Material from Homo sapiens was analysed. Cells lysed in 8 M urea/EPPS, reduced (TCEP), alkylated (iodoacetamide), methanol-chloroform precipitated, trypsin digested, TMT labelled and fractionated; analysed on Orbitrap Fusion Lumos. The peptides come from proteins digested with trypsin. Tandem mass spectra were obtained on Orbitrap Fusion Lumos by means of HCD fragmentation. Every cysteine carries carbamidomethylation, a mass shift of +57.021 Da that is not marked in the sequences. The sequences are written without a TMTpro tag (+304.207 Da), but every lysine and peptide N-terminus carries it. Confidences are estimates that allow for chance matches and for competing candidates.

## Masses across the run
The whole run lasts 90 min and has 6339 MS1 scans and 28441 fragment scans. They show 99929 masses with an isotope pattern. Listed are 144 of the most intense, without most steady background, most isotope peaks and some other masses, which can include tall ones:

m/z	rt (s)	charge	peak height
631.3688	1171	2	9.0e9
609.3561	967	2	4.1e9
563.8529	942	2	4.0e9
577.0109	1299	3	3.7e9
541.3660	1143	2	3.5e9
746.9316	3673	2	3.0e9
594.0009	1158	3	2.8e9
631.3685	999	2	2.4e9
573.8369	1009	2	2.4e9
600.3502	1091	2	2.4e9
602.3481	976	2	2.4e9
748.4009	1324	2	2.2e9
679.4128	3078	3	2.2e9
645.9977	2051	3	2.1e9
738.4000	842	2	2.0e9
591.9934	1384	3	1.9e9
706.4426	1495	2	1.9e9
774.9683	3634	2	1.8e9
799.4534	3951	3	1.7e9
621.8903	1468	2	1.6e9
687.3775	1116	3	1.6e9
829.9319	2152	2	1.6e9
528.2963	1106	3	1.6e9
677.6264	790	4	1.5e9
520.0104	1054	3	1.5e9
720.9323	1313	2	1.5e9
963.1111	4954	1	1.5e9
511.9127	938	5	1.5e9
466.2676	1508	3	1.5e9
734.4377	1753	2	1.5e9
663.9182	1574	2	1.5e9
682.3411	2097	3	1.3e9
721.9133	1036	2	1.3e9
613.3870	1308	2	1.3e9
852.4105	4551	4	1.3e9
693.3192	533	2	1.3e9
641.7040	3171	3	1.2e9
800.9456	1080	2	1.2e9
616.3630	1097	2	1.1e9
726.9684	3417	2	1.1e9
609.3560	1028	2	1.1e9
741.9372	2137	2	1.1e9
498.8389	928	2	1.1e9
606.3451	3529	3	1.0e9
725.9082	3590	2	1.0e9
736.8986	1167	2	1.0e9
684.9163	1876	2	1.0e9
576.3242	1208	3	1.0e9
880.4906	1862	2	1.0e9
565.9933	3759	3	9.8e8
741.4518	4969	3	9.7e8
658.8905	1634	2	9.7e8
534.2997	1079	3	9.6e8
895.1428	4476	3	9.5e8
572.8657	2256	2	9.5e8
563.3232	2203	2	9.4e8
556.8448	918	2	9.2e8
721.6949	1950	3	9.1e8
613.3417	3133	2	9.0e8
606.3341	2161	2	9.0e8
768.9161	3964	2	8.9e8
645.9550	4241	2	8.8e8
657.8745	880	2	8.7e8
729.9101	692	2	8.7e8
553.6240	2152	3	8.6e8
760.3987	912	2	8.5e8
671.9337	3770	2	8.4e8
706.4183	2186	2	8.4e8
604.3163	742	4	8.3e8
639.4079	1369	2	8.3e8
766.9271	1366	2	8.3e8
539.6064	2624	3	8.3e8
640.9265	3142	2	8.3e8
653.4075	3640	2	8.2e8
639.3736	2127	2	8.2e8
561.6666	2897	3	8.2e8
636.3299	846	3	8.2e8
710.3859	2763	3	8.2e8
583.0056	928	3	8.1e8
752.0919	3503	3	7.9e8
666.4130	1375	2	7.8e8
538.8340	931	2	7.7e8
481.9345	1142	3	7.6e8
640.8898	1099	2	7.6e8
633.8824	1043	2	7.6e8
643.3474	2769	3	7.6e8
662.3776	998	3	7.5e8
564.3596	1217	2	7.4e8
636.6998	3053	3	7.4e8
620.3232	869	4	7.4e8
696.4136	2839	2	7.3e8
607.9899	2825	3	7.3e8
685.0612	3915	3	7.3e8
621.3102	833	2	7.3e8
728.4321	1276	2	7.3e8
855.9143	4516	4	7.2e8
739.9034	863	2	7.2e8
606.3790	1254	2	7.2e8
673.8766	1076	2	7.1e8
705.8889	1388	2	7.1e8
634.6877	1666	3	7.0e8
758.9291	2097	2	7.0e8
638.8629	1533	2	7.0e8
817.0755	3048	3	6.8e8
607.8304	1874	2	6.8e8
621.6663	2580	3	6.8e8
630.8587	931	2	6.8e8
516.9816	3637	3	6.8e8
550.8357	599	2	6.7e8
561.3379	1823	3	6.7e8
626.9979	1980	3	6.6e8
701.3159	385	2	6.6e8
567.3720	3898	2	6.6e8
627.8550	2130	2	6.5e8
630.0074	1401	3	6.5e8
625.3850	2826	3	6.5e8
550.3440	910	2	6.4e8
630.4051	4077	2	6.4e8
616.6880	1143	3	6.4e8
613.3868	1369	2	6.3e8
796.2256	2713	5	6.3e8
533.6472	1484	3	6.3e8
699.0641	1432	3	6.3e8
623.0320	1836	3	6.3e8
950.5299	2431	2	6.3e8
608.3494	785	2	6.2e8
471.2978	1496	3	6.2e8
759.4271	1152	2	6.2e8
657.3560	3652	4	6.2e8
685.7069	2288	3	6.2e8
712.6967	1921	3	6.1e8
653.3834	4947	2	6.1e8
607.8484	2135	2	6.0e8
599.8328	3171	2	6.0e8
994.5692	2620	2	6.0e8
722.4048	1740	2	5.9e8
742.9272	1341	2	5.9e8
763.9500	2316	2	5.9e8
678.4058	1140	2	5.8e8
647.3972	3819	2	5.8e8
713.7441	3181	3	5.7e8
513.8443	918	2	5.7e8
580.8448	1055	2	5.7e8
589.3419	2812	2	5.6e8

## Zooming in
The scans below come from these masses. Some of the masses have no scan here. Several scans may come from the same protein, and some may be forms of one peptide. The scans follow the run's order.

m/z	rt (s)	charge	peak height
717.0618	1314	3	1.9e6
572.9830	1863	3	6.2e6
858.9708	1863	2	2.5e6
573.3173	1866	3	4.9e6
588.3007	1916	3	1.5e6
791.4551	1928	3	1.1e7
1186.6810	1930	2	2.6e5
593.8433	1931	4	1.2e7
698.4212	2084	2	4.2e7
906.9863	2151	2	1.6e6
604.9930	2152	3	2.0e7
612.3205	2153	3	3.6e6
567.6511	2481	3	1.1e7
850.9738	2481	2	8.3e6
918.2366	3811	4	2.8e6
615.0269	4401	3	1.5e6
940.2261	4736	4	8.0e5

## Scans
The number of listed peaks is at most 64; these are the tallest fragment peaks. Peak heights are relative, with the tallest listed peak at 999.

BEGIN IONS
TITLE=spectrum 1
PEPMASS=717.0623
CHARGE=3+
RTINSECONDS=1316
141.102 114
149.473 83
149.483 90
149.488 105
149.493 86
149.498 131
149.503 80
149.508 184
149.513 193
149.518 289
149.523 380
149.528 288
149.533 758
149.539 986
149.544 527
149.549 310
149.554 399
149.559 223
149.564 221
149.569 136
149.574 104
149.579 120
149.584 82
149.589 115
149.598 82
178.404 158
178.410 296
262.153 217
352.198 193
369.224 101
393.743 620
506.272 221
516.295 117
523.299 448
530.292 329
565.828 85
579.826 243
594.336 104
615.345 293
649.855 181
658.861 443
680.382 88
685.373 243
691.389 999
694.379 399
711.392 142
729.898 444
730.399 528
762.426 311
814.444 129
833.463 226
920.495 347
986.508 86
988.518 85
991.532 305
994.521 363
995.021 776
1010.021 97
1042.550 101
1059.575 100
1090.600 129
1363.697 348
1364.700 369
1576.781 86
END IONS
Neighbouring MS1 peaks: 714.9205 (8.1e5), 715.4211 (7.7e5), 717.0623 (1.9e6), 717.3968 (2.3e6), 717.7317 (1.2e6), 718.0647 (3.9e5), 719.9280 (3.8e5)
Sequence: LRPDGSEVASAAPAPGPPR
Confidence in the match: 99%
Peak identities:
m/z 691.389: y7
m/z 393.743: b4 2+
m/z 730.399: b12 2+ M+1
m/z 523.299: y5
m/z 729.898: b12 2+
m/z 658.861: b10 2+
m/z 694.379: b11 2+
m/z 1364.700: y15 M+1
m/z 1363.697: y15
m/z 920.495: y10
m/z 530.292: b7 2+
m/z 762.426: y8
m/z 991.532: y11
m/z 615.345: b9 2+
m/z 579.826: b8 2+
m/z 685.373: b11-H2O 2+
m/z 833.463: y9
m/z 506.272: y5-NH3
m/z 262.153: y5 2+
m/z 352.198: y3-NH3
m/z 649.855: b10-H2O 2+
m/z 711.392: precursor-NH3 3+
m/z 1090.600: y12
m/z 594.336: y6
m/z 369.224: y3
m/z 1042.550: b7-NH3
m/z 1059.575: b7

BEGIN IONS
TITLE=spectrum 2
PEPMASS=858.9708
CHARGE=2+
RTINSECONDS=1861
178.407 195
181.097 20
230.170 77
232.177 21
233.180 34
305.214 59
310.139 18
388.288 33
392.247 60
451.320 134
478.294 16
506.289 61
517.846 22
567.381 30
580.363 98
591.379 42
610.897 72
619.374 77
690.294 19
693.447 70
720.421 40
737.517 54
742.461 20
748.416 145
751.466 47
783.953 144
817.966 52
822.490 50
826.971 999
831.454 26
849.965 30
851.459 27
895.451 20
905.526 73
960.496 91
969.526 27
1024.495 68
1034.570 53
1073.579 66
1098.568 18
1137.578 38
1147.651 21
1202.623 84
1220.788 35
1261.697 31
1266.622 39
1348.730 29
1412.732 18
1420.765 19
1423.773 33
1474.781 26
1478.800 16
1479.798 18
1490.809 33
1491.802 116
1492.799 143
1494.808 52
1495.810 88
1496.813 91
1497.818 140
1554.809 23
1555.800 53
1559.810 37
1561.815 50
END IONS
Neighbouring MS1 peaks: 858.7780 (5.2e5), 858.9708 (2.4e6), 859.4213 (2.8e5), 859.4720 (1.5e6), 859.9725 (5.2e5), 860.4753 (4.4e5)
Sequence: SNLEM(+15.99)EIEK
Confidence in the match: 99%
Peak identities:
m/z 826.971: precursor-CH4SO 2+
m/z 748.416: b4
m/z 451.320: y1
m/z 580.363: y2
m/z 960.496: b6-CH4SO
m/z 1202.623: b8-CH4SO
m/z 619.374: b3
m/z 905.526: y5-CH4SO
m/z 693.447: y3
m/z 1024.495: b6
m/z 1073.579: b7-CH4SO
m/z 506.289: b2
m/z 392.247: b1
m/z 305.214: intact tag
m/z 1034.570: y6-CH4SO
m/z 822.490: y4
m/z 591.379: a3
m/z 720.421: a4
m/z 1266.622: b8
m/z 1137.578: b7
m/z 1261.697: y8-CH4SO
m/z 849.965: precursor-H2O 2+
m/z 969.526: y5
m/z 831.454: b5-CH4SO
m/z 1147.651: y7-CH4SO
m/z 895.451: b5
m/z 1098.568: y6
m/z 478.294: a2

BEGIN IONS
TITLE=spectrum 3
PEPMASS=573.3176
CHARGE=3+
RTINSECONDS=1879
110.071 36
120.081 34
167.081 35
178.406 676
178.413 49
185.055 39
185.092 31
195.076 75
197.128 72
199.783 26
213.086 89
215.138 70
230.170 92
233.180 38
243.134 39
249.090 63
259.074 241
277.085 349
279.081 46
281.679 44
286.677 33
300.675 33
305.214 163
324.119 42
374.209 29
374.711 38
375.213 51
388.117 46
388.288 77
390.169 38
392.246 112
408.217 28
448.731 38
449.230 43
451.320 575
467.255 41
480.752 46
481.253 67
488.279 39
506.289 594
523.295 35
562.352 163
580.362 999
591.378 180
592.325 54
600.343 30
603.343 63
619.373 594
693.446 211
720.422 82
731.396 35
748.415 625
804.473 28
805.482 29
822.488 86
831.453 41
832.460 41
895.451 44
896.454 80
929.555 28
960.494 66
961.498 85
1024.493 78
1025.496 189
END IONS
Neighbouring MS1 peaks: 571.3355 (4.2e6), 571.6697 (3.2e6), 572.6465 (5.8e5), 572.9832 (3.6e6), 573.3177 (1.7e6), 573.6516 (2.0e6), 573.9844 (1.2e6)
Sequence: SNLEM(+15.99)EIEK picked at isotope +1
Confidence in the match: 99%
Peak identities:
m/z 580.362: y2
m/z 748.415: b4
m/z 619.373: b3
m/z 506.289: b2
m/z 451.320: y1
m/z 277.085: internal EM(+15.99)
m/z 259.074: internal EM(+15.99)-H2O
m/z 693.446: y3
m/z 1025.496: b6 M+1
m/z 591.378: a3
m/z 562.352: y2-H2O
m/z 305.214: intact tag
m/z 392.246: b1
m/z 822.488: y4
m/z 961.498: b6-CH4SO M+1
m/z 720.422: a4
m/z 896.454: b5 M+1
m/z 1024.493: b6
m/z 215.138: internal LE-CO
m/z 960.494: b6-CH4SO
m/z 249.090: internal EM(+15.99)-CO
m/z 895.451: b5
m/z 281.679: y2-H2O 2+
m/z 832.460: b5-CH4SO M+1
m/z 831.453: b5-CH4SO
m/z 488.279: b2-H2O
m/z 243.134: internal LE
m/z 390.169: internal LEM(+15.99)
m/z 731.396: b4-NH3
m/z 805.482: y4-H2O M+1
m/z 804.473: y4-H2O

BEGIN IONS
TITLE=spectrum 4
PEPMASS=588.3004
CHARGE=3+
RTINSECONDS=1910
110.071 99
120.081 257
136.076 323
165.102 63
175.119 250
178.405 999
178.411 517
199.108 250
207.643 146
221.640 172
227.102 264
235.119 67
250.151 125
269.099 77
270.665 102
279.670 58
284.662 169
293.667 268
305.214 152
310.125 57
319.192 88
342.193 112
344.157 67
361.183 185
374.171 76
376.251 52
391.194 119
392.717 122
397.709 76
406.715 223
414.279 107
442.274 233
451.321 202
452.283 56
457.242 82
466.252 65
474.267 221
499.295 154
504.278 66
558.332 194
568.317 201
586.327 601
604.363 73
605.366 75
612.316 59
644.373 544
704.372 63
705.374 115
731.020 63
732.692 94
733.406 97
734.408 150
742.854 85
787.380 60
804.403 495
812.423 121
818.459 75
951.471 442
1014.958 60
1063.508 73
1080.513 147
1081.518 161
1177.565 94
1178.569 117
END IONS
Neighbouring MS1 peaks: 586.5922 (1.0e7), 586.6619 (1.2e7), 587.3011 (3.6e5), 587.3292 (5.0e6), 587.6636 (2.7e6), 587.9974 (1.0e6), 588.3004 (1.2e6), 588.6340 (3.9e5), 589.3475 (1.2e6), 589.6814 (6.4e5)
Sequence: HGSPEFCGILGER
Confidence in the match: 99%
Peak identities:
m/z 586.327: b3
m/z 644.373: y6
m/z 804.403: y7
m/z 951.471: y8
m/z 293.667: b3 2+
m/z 227.102: internal PE
m/z 120.081: immonium F
m/z 175.119: y1
m/z 199.108: internal PE-CO
m/z 442.274: b1
m/z 406.715: b5 2+
m/z 474.267: y4
m/z 568.317: b3-H2O
m/z 558.332: a3
m/z 361.183: y3
m/z 221.640: b1 2+
m/z 284.662: b3-H2O 2+
m/z 1081.518: y9 M+1
m/z 499.295: b2
m/z 305.214: intact tag
m/z 1080.513: y9
m/z 250.151: b2 2+
m/z 812.423: b5
m/z 1178.569: y10 M+1
m/z 342.193: b4 2+
m/z 414.279: a1
m/z 110.071: immonium H
m/z 1177.565: y10
m/z 457.242: y4-NH3
m/z 374.171: internal PEF
m/z 397.709: b5-H2O 2+
m/z 344.157: y3-NH3
m/z 787.380: y7-NH3

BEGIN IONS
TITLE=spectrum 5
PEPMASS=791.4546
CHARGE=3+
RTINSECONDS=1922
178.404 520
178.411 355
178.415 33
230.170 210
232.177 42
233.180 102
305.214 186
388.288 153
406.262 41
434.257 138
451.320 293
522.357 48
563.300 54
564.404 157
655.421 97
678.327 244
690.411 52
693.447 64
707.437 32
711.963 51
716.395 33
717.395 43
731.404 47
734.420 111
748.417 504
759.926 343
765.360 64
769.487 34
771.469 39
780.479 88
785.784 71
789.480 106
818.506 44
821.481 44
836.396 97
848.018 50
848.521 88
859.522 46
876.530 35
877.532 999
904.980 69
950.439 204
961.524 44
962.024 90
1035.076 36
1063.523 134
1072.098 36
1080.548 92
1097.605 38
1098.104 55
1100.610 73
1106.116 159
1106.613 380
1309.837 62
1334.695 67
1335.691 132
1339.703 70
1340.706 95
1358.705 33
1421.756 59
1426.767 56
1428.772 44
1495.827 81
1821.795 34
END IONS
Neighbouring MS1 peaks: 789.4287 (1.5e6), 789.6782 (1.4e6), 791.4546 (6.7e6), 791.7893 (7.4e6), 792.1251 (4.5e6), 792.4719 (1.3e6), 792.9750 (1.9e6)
Sequence: EEDSANLKPSELK
Confidence in the match: 99%
Peak identities:
m/z 877.532: y5
m/z 748.417: b8 2+
m/z 451.320: y1
m/z 678.327: b3
m/z 950.439: b6
m/z 305.214: intact tag
m/z 564.404: y2
m/z 434.257: b1
m/z 1063.523: b7
m/z 655.421: y6 2+
m/z 836.396: b5
m/z 962.024: b12 2+ M+1
m/z 848.521: y10 2+ M+1
m/z 780.479: y4
m/z 1495.827: b8
m/z 785.784: precursor-NH3 3+
m/z 904.980: b11 2+
m/z 693.447: y3
m/z 765.360: b4
m/z 1309.837: y6
m/z 563.300: b2
m/z 711.963: y7 2+
m/z 848.018: y10 2+
m/z 859.522: y5-H2O
m/z 961.524: b12 2+
m/z 406.262: a1

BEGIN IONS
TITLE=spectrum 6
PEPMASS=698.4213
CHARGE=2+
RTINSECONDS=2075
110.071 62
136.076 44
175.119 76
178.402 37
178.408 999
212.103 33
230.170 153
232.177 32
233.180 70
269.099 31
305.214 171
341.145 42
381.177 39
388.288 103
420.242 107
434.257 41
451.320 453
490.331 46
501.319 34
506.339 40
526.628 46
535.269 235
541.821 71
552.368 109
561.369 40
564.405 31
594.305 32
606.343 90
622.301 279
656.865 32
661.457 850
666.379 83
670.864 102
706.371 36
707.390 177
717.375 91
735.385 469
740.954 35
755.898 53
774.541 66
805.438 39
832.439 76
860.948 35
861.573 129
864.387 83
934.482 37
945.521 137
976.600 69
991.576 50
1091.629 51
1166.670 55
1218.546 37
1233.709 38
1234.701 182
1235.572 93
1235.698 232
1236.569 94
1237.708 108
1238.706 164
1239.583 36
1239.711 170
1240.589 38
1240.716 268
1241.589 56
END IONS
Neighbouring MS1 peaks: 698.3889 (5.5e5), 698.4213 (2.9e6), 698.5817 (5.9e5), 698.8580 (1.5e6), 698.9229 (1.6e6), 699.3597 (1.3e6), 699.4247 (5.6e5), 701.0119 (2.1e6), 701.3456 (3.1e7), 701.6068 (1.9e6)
Sequence: DDSLPIK
Confidence in the match: 99%
Peak identities:
m/z 661.457: y3
m/z 735.385: b4
m/z 451.320: y1
m/z 622.301: b3
m/z 535.269: b2
m/z 707.390: a4
m/z 305.214: intact tag
m/z 945.521: b6
m/z 861.573: y5
m/z 420.242: b1
m/z 717.375: b4-H2O
m/z 832.439: b5
m/z 976.600: y6
m/z 774.541: y4
m/z 594.305: a3
m/z 564.405: y2

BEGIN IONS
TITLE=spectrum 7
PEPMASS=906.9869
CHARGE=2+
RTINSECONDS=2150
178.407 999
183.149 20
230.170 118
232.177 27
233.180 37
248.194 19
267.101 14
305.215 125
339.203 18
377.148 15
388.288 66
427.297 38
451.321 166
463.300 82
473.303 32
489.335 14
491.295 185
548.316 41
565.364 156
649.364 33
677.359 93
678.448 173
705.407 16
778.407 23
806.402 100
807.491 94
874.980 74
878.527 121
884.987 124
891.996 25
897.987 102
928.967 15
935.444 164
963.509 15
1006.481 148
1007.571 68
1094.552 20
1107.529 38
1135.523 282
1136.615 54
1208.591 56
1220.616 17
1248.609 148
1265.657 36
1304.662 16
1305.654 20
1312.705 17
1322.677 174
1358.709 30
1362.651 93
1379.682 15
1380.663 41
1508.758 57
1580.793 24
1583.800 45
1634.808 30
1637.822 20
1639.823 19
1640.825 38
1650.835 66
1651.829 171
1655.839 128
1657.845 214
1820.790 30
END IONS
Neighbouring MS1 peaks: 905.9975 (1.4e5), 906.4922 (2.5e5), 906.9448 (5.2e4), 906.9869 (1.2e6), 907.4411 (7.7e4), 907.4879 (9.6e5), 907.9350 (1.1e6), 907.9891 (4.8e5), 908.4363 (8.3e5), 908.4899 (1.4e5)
Sequence: WGEEEAELNK
Confidence in the match: 99%
Peak identities:
m/z 1135.523: b7
m/z 491.295: b1
m/z 1322.677: y9
m/z 678.448: y3
m/z 451.321: y1
m/z 935.444: b5
m/z 565.364: y2
m/z 1006.481: b6
m/z 1248.609: b8
m/z 305.215: intact tag
m/z 878.527: y5
m/z 897.987: precursor-H2O 2+
m/z 806.402: b4
m/z 807.491: y4
m/z 677.359: b3
m/z 1362.651: b9
m/z 463.300: a1
m/z 1007.571: y6
m/z 1136.615: y7
m/z 548.316: b2
m/z 1107.529: a7
m/z 1265.657: y8
m/z 649.364: a3
m/z 778.407: a4
m/z 1305.654: y9-NH3
m/z 1220.616: a8
m/z 1304.662: y9-H2O

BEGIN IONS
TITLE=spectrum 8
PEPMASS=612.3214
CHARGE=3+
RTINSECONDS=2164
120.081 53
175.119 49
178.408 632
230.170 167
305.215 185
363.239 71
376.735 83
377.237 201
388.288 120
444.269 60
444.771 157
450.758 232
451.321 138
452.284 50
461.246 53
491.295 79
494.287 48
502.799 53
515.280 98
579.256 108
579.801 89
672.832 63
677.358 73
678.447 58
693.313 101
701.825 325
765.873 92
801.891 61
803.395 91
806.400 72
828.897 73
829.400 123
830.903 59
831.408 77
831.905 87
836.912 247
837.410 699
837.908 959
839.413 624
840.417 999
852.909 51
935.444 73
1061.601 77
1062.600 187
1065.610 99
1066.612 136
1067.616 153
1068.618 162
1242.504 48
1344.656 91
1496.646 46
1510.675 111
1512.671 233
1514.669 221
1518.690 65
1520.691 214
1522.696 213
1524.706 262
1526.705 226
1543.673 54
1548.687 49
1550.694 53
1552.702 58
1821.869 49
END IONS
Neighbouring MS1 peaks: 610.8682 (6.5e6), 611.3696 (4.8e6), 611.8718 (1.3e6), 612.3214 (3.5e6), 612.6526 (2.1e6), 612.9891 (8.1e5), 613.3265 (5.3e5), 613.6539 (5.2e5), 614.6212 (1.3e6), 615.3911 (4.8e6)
Sequence: WGEEEAELNK + a sodium ion in place of a proton (+21.982 Da) (site open)
Confidence in the match: 40%
Peak identities:
m/z 450.758: y5 2+
m/z 305.215: intact tag
m/z 451.321: y1
m/z 515.280: y6 2+
m/z 1344.656: y9
m/z 579.801: y7 2+
m/z 491.295: b1
m/z 935.444: b5
m/z 677.358: b3
m/z 806.400: b4
m/z 672.832: y9 2+
m/z 678.447: y3

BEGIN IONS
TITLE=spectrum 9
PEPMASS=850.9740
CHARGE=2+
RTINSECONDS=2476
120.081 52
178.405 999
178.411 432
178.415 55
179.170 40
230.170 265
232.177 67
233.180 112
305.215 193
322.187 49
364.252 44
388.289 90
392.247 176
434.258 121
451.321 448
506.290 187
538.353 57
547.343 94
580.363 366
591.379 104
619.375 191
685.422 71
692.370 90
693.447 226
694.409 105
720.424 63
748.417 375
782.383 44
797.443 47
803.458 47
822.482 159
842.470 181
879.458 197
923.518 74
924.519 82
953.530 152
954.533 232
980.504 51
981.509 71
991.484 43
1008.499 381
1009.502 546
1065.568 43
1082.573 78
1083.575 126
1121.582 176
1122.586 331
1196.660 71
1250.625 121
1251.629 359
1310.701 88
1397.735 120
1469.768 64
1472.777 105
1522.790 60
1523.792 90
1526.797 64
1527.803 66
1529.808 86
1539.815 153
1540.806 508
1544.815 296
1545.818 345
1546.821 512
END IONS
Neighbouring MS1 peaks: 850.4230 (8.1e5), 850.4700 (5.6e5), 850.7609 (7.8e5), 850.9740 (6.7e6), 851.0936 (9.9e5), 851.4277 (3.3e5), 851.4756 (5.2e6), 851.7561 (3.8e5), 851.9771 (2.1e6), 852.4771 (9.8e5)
Against scan 2, the neutral mass is about 15.99 Da lighter. The peaks in common include scan 2's b1, b2, b3, b4, y1, y2, y3 and y4. Shifted by that mass: that scan's b5 to 879.458, b6 to 1008.499, b7 to 1121.582, b8 to 1250.625, y5 to 953.530.
Sequence: SNLEMEIEK
Confidence in the match: 99%
Peak identities:
m/z 451.321: y1
m/z 1008.499: b6
m/z 748.417: b4
m/z 580.363: y2
m/z 693.447: y3
m/z 879.458: b5
m/z 305.215: intact tag
m/z 619.375: b3
m/z 506.290: b2
m/z 1121.582: b7
m/z 392.247: b1
m/z 822.482: y4
m/z 953.530: y5
m/z 1250.625: b8
m/z 591.379: a3
m/z 1082.573: y6
m/z 720.424: a4
m/z 980.504: a6
m/z 364.252: a1

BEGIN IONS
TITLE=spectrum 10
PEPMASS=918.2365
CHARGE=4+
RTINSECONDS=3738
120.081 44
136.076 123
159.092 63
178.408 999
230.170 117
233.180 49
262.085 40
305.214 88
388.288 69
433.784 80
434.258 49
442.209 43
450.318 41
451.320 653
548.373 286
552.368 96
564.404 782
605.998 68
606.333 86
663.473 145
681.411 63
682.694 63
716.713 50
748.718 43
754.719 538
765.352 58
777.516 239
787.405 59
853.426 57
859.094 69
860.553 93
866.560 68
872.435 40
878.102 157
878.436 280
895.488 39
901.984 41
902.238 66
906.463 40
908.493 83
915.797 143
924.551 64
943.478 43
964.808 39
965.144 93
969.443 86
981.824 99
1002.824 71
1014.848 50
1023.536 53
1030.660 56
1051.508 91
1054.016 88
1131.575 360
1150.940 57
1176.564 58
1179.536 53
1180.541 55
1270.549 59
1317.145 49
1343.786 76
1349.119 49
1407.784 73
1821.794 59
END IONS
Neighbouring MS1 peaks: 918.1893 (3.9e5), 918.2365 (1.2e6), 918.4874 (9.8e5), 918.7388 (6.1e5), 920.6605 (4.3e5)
Sequence: unassigned

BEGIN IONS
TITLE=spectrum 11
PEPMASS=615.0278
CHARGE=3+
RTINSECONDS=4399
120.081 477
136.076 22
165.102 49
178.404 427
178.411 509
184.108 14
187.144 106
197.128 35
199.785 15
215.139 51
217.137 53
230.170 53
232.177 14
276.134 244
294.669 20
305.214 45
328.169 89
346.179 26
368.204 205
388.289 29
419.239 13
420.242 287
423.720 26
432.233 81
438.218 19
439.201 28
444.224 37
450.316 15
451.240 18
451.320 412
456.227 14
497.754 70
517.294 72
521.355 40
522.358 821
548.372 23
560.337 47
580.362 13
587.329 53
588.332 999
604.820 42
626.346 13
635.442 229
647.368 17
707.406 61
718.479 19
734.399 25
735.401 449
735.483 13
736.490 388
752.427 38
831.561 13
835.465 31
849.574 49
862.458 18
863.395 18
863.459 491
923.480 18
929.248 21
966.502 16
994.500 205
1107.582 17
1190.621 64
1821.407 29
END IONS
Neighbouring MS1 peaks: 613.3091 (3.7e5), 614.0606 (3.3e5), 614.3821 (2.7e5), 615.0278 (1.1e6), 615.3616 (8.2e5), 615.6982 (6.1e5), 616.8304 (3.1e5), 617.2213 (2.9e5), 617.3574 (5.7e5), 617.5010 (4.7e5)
Sequence: DPAFQMITIAK
Confidence in the match: 99%
Peak identities:
m/z 588.332: b3
m/z 522.358: y2
m/z 863.459: b5
m/z 120.081: immonium F
m/z 735.401: b4
m/z 451.320: y1
m/z 736.490: y4
m/z 420.242: b1
m/z 276.134: internal FQ
m/z 635.442: y3
m/z 994.500: b6
m/z 187.144: internal IT-CO
m/z 328.169: internal MIT-H2O
m/z 517.294: b2
m/z 1190.621: b8-H2O
m/z 707.406: a4
m/z 215.139: internal IT
m/z 849.574: y5
m/z 560.337: a3
m/z 305.214: intact tag
m/z 444.224: internal PAFQ
m/z 197.128: internal IT-H2O
m/z 835.465: a5
m/z 346.179: internal MIT
m/z 718.479: y4-H2O
m/z 1107.582: b7
m/z 966.502: a6
m/z 831.561: y5-H2O

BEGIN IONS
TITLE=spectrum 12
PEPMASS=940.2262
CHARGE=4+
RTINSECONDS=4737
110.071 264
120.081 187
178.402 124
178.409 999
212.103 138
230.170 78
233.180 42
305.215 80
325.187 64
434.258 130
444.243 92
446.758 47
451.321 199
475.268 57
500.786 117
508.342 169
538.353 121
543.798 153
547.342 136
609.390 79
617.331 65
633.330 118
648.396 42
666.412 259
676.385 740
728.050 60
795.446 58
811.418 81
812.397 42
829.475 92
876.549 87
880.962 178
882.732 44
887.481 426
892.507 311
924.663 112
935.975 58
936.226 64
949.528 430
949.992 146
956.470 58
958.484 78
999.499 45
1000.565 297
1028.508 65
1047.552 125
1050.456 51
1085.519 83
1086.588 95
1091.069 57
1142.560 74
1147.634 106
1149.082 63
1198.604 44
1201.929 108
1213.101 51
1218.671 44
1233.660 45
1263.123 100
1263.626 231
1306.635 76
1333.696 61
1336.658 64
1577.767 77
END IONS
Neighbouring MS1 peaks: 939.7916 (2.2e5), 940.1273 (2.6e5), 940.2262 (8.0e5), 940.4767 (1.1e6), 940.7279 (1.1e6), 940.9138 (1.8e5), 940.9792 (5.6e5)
Sequence: EIEPNLFADEDSPVHGDILEFHGPEGTGK
Confidence in the match: 99%
Peak identities:
m/z 676.385: b3
m/z 949.528: y7
m/z 887.481: b5
m/z 892.507: y6
m/z 1000.565: b6
m/z 110.071: immonium H
m/z 666.412: y4
m/z 1263.626: b20 2+ M+1
m/z 451.321: y1
m/z 120.081: immonium F
m/z 880.962: y14 2+
m/z 508.342: y2
m/z 543.798: y8 2+
m/z 212.103: internal PN
m/z 547.342: b2
m/z 434.258: b1
m/z 1047.552: y17 2+
m/z 633.330: y15 3+
m/z 1147.634: b7
m/z 1263.123: b20 2+
m/z 1086.588: y8
m/z 1085.519: b17 2+
m/z 305.215: intact tag
m/z 609.390: y3
m/z 1577.767: b11
m/z 617.331: y9 2+
m/z 325.187: internal PNL
m/z 1336.658: b21 2+
m/z 936.226: precursor-NH3 4+ M+1
m/z 1333.696: b9
m/z 935.975: precursor-NH3 4+
m/z 475.268: y7 2+
m/z 1091.069: y18 2+
m/z 1213.101: y20 2+
m/z 446.758: y6 2+
m/z 1233.660: y9
m/z 999.499: b15 2+
m/z 1198.604: b19 2+
m/z 1218.671: b8
m/z 648.396: a3

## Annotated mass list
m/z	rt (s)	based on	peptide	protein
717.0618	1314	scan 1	LRPDGSEVASAAPAPGPPR	MIB2
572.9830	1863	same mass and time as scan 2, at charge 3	SNLEM(+15.99)EIEK	CD2AP
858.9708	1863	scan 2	SNLEM(+15.99)EIEK	CD2AP
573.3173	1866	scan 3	SNLEM(+15.99)EIEK picked at isotope +1	CD2AP
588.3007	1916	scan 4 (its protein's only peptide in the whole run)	HGSPEFCGILGER	SHB (rests on one peptide)
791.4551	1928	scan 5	EEDSANLKPSELK	CD2AP
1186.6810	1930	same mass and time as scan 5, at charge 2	EEDSANLKPSELK	CD2AP
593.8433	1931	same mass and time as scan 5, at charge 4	EEDSANLKPSELK	CD2AP
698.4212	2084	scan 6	DDSLPIK	CD2AP
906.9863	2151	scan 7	WGEEEAELNK	CARS1
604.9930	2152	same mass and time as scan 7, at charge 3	WGEEEAELNK	CARS1
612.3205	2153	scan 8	WGEEEAELNK plus a sodium ion in place of a proton (+21.982 Da), site not determined (only a guess)	CARS1, if the peptide is right
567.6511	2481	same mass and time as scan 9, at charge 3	SNLEMEIEK	CD2AP
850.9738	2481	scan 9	SNLEMEIEK	CD2AP
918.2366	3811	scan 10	no label	-
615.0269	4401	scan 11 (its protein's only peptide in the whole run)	DPAFQMITIAK	STXBP4 (rests on one peptide)
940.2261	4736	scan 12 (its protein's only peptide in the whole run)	EIEPNLFADEDSPVHGDILEFHGPEGTGK	XRCC2 (rests on one peptide)

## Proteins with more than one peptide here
- Scans 2, 3, 5, 6 and 9: 3 peptides of CD2-associated protein (CD2AP, Q9Y5K6). These scans cover residues 65-71, 524-536 and 623-631 of its 639 residues.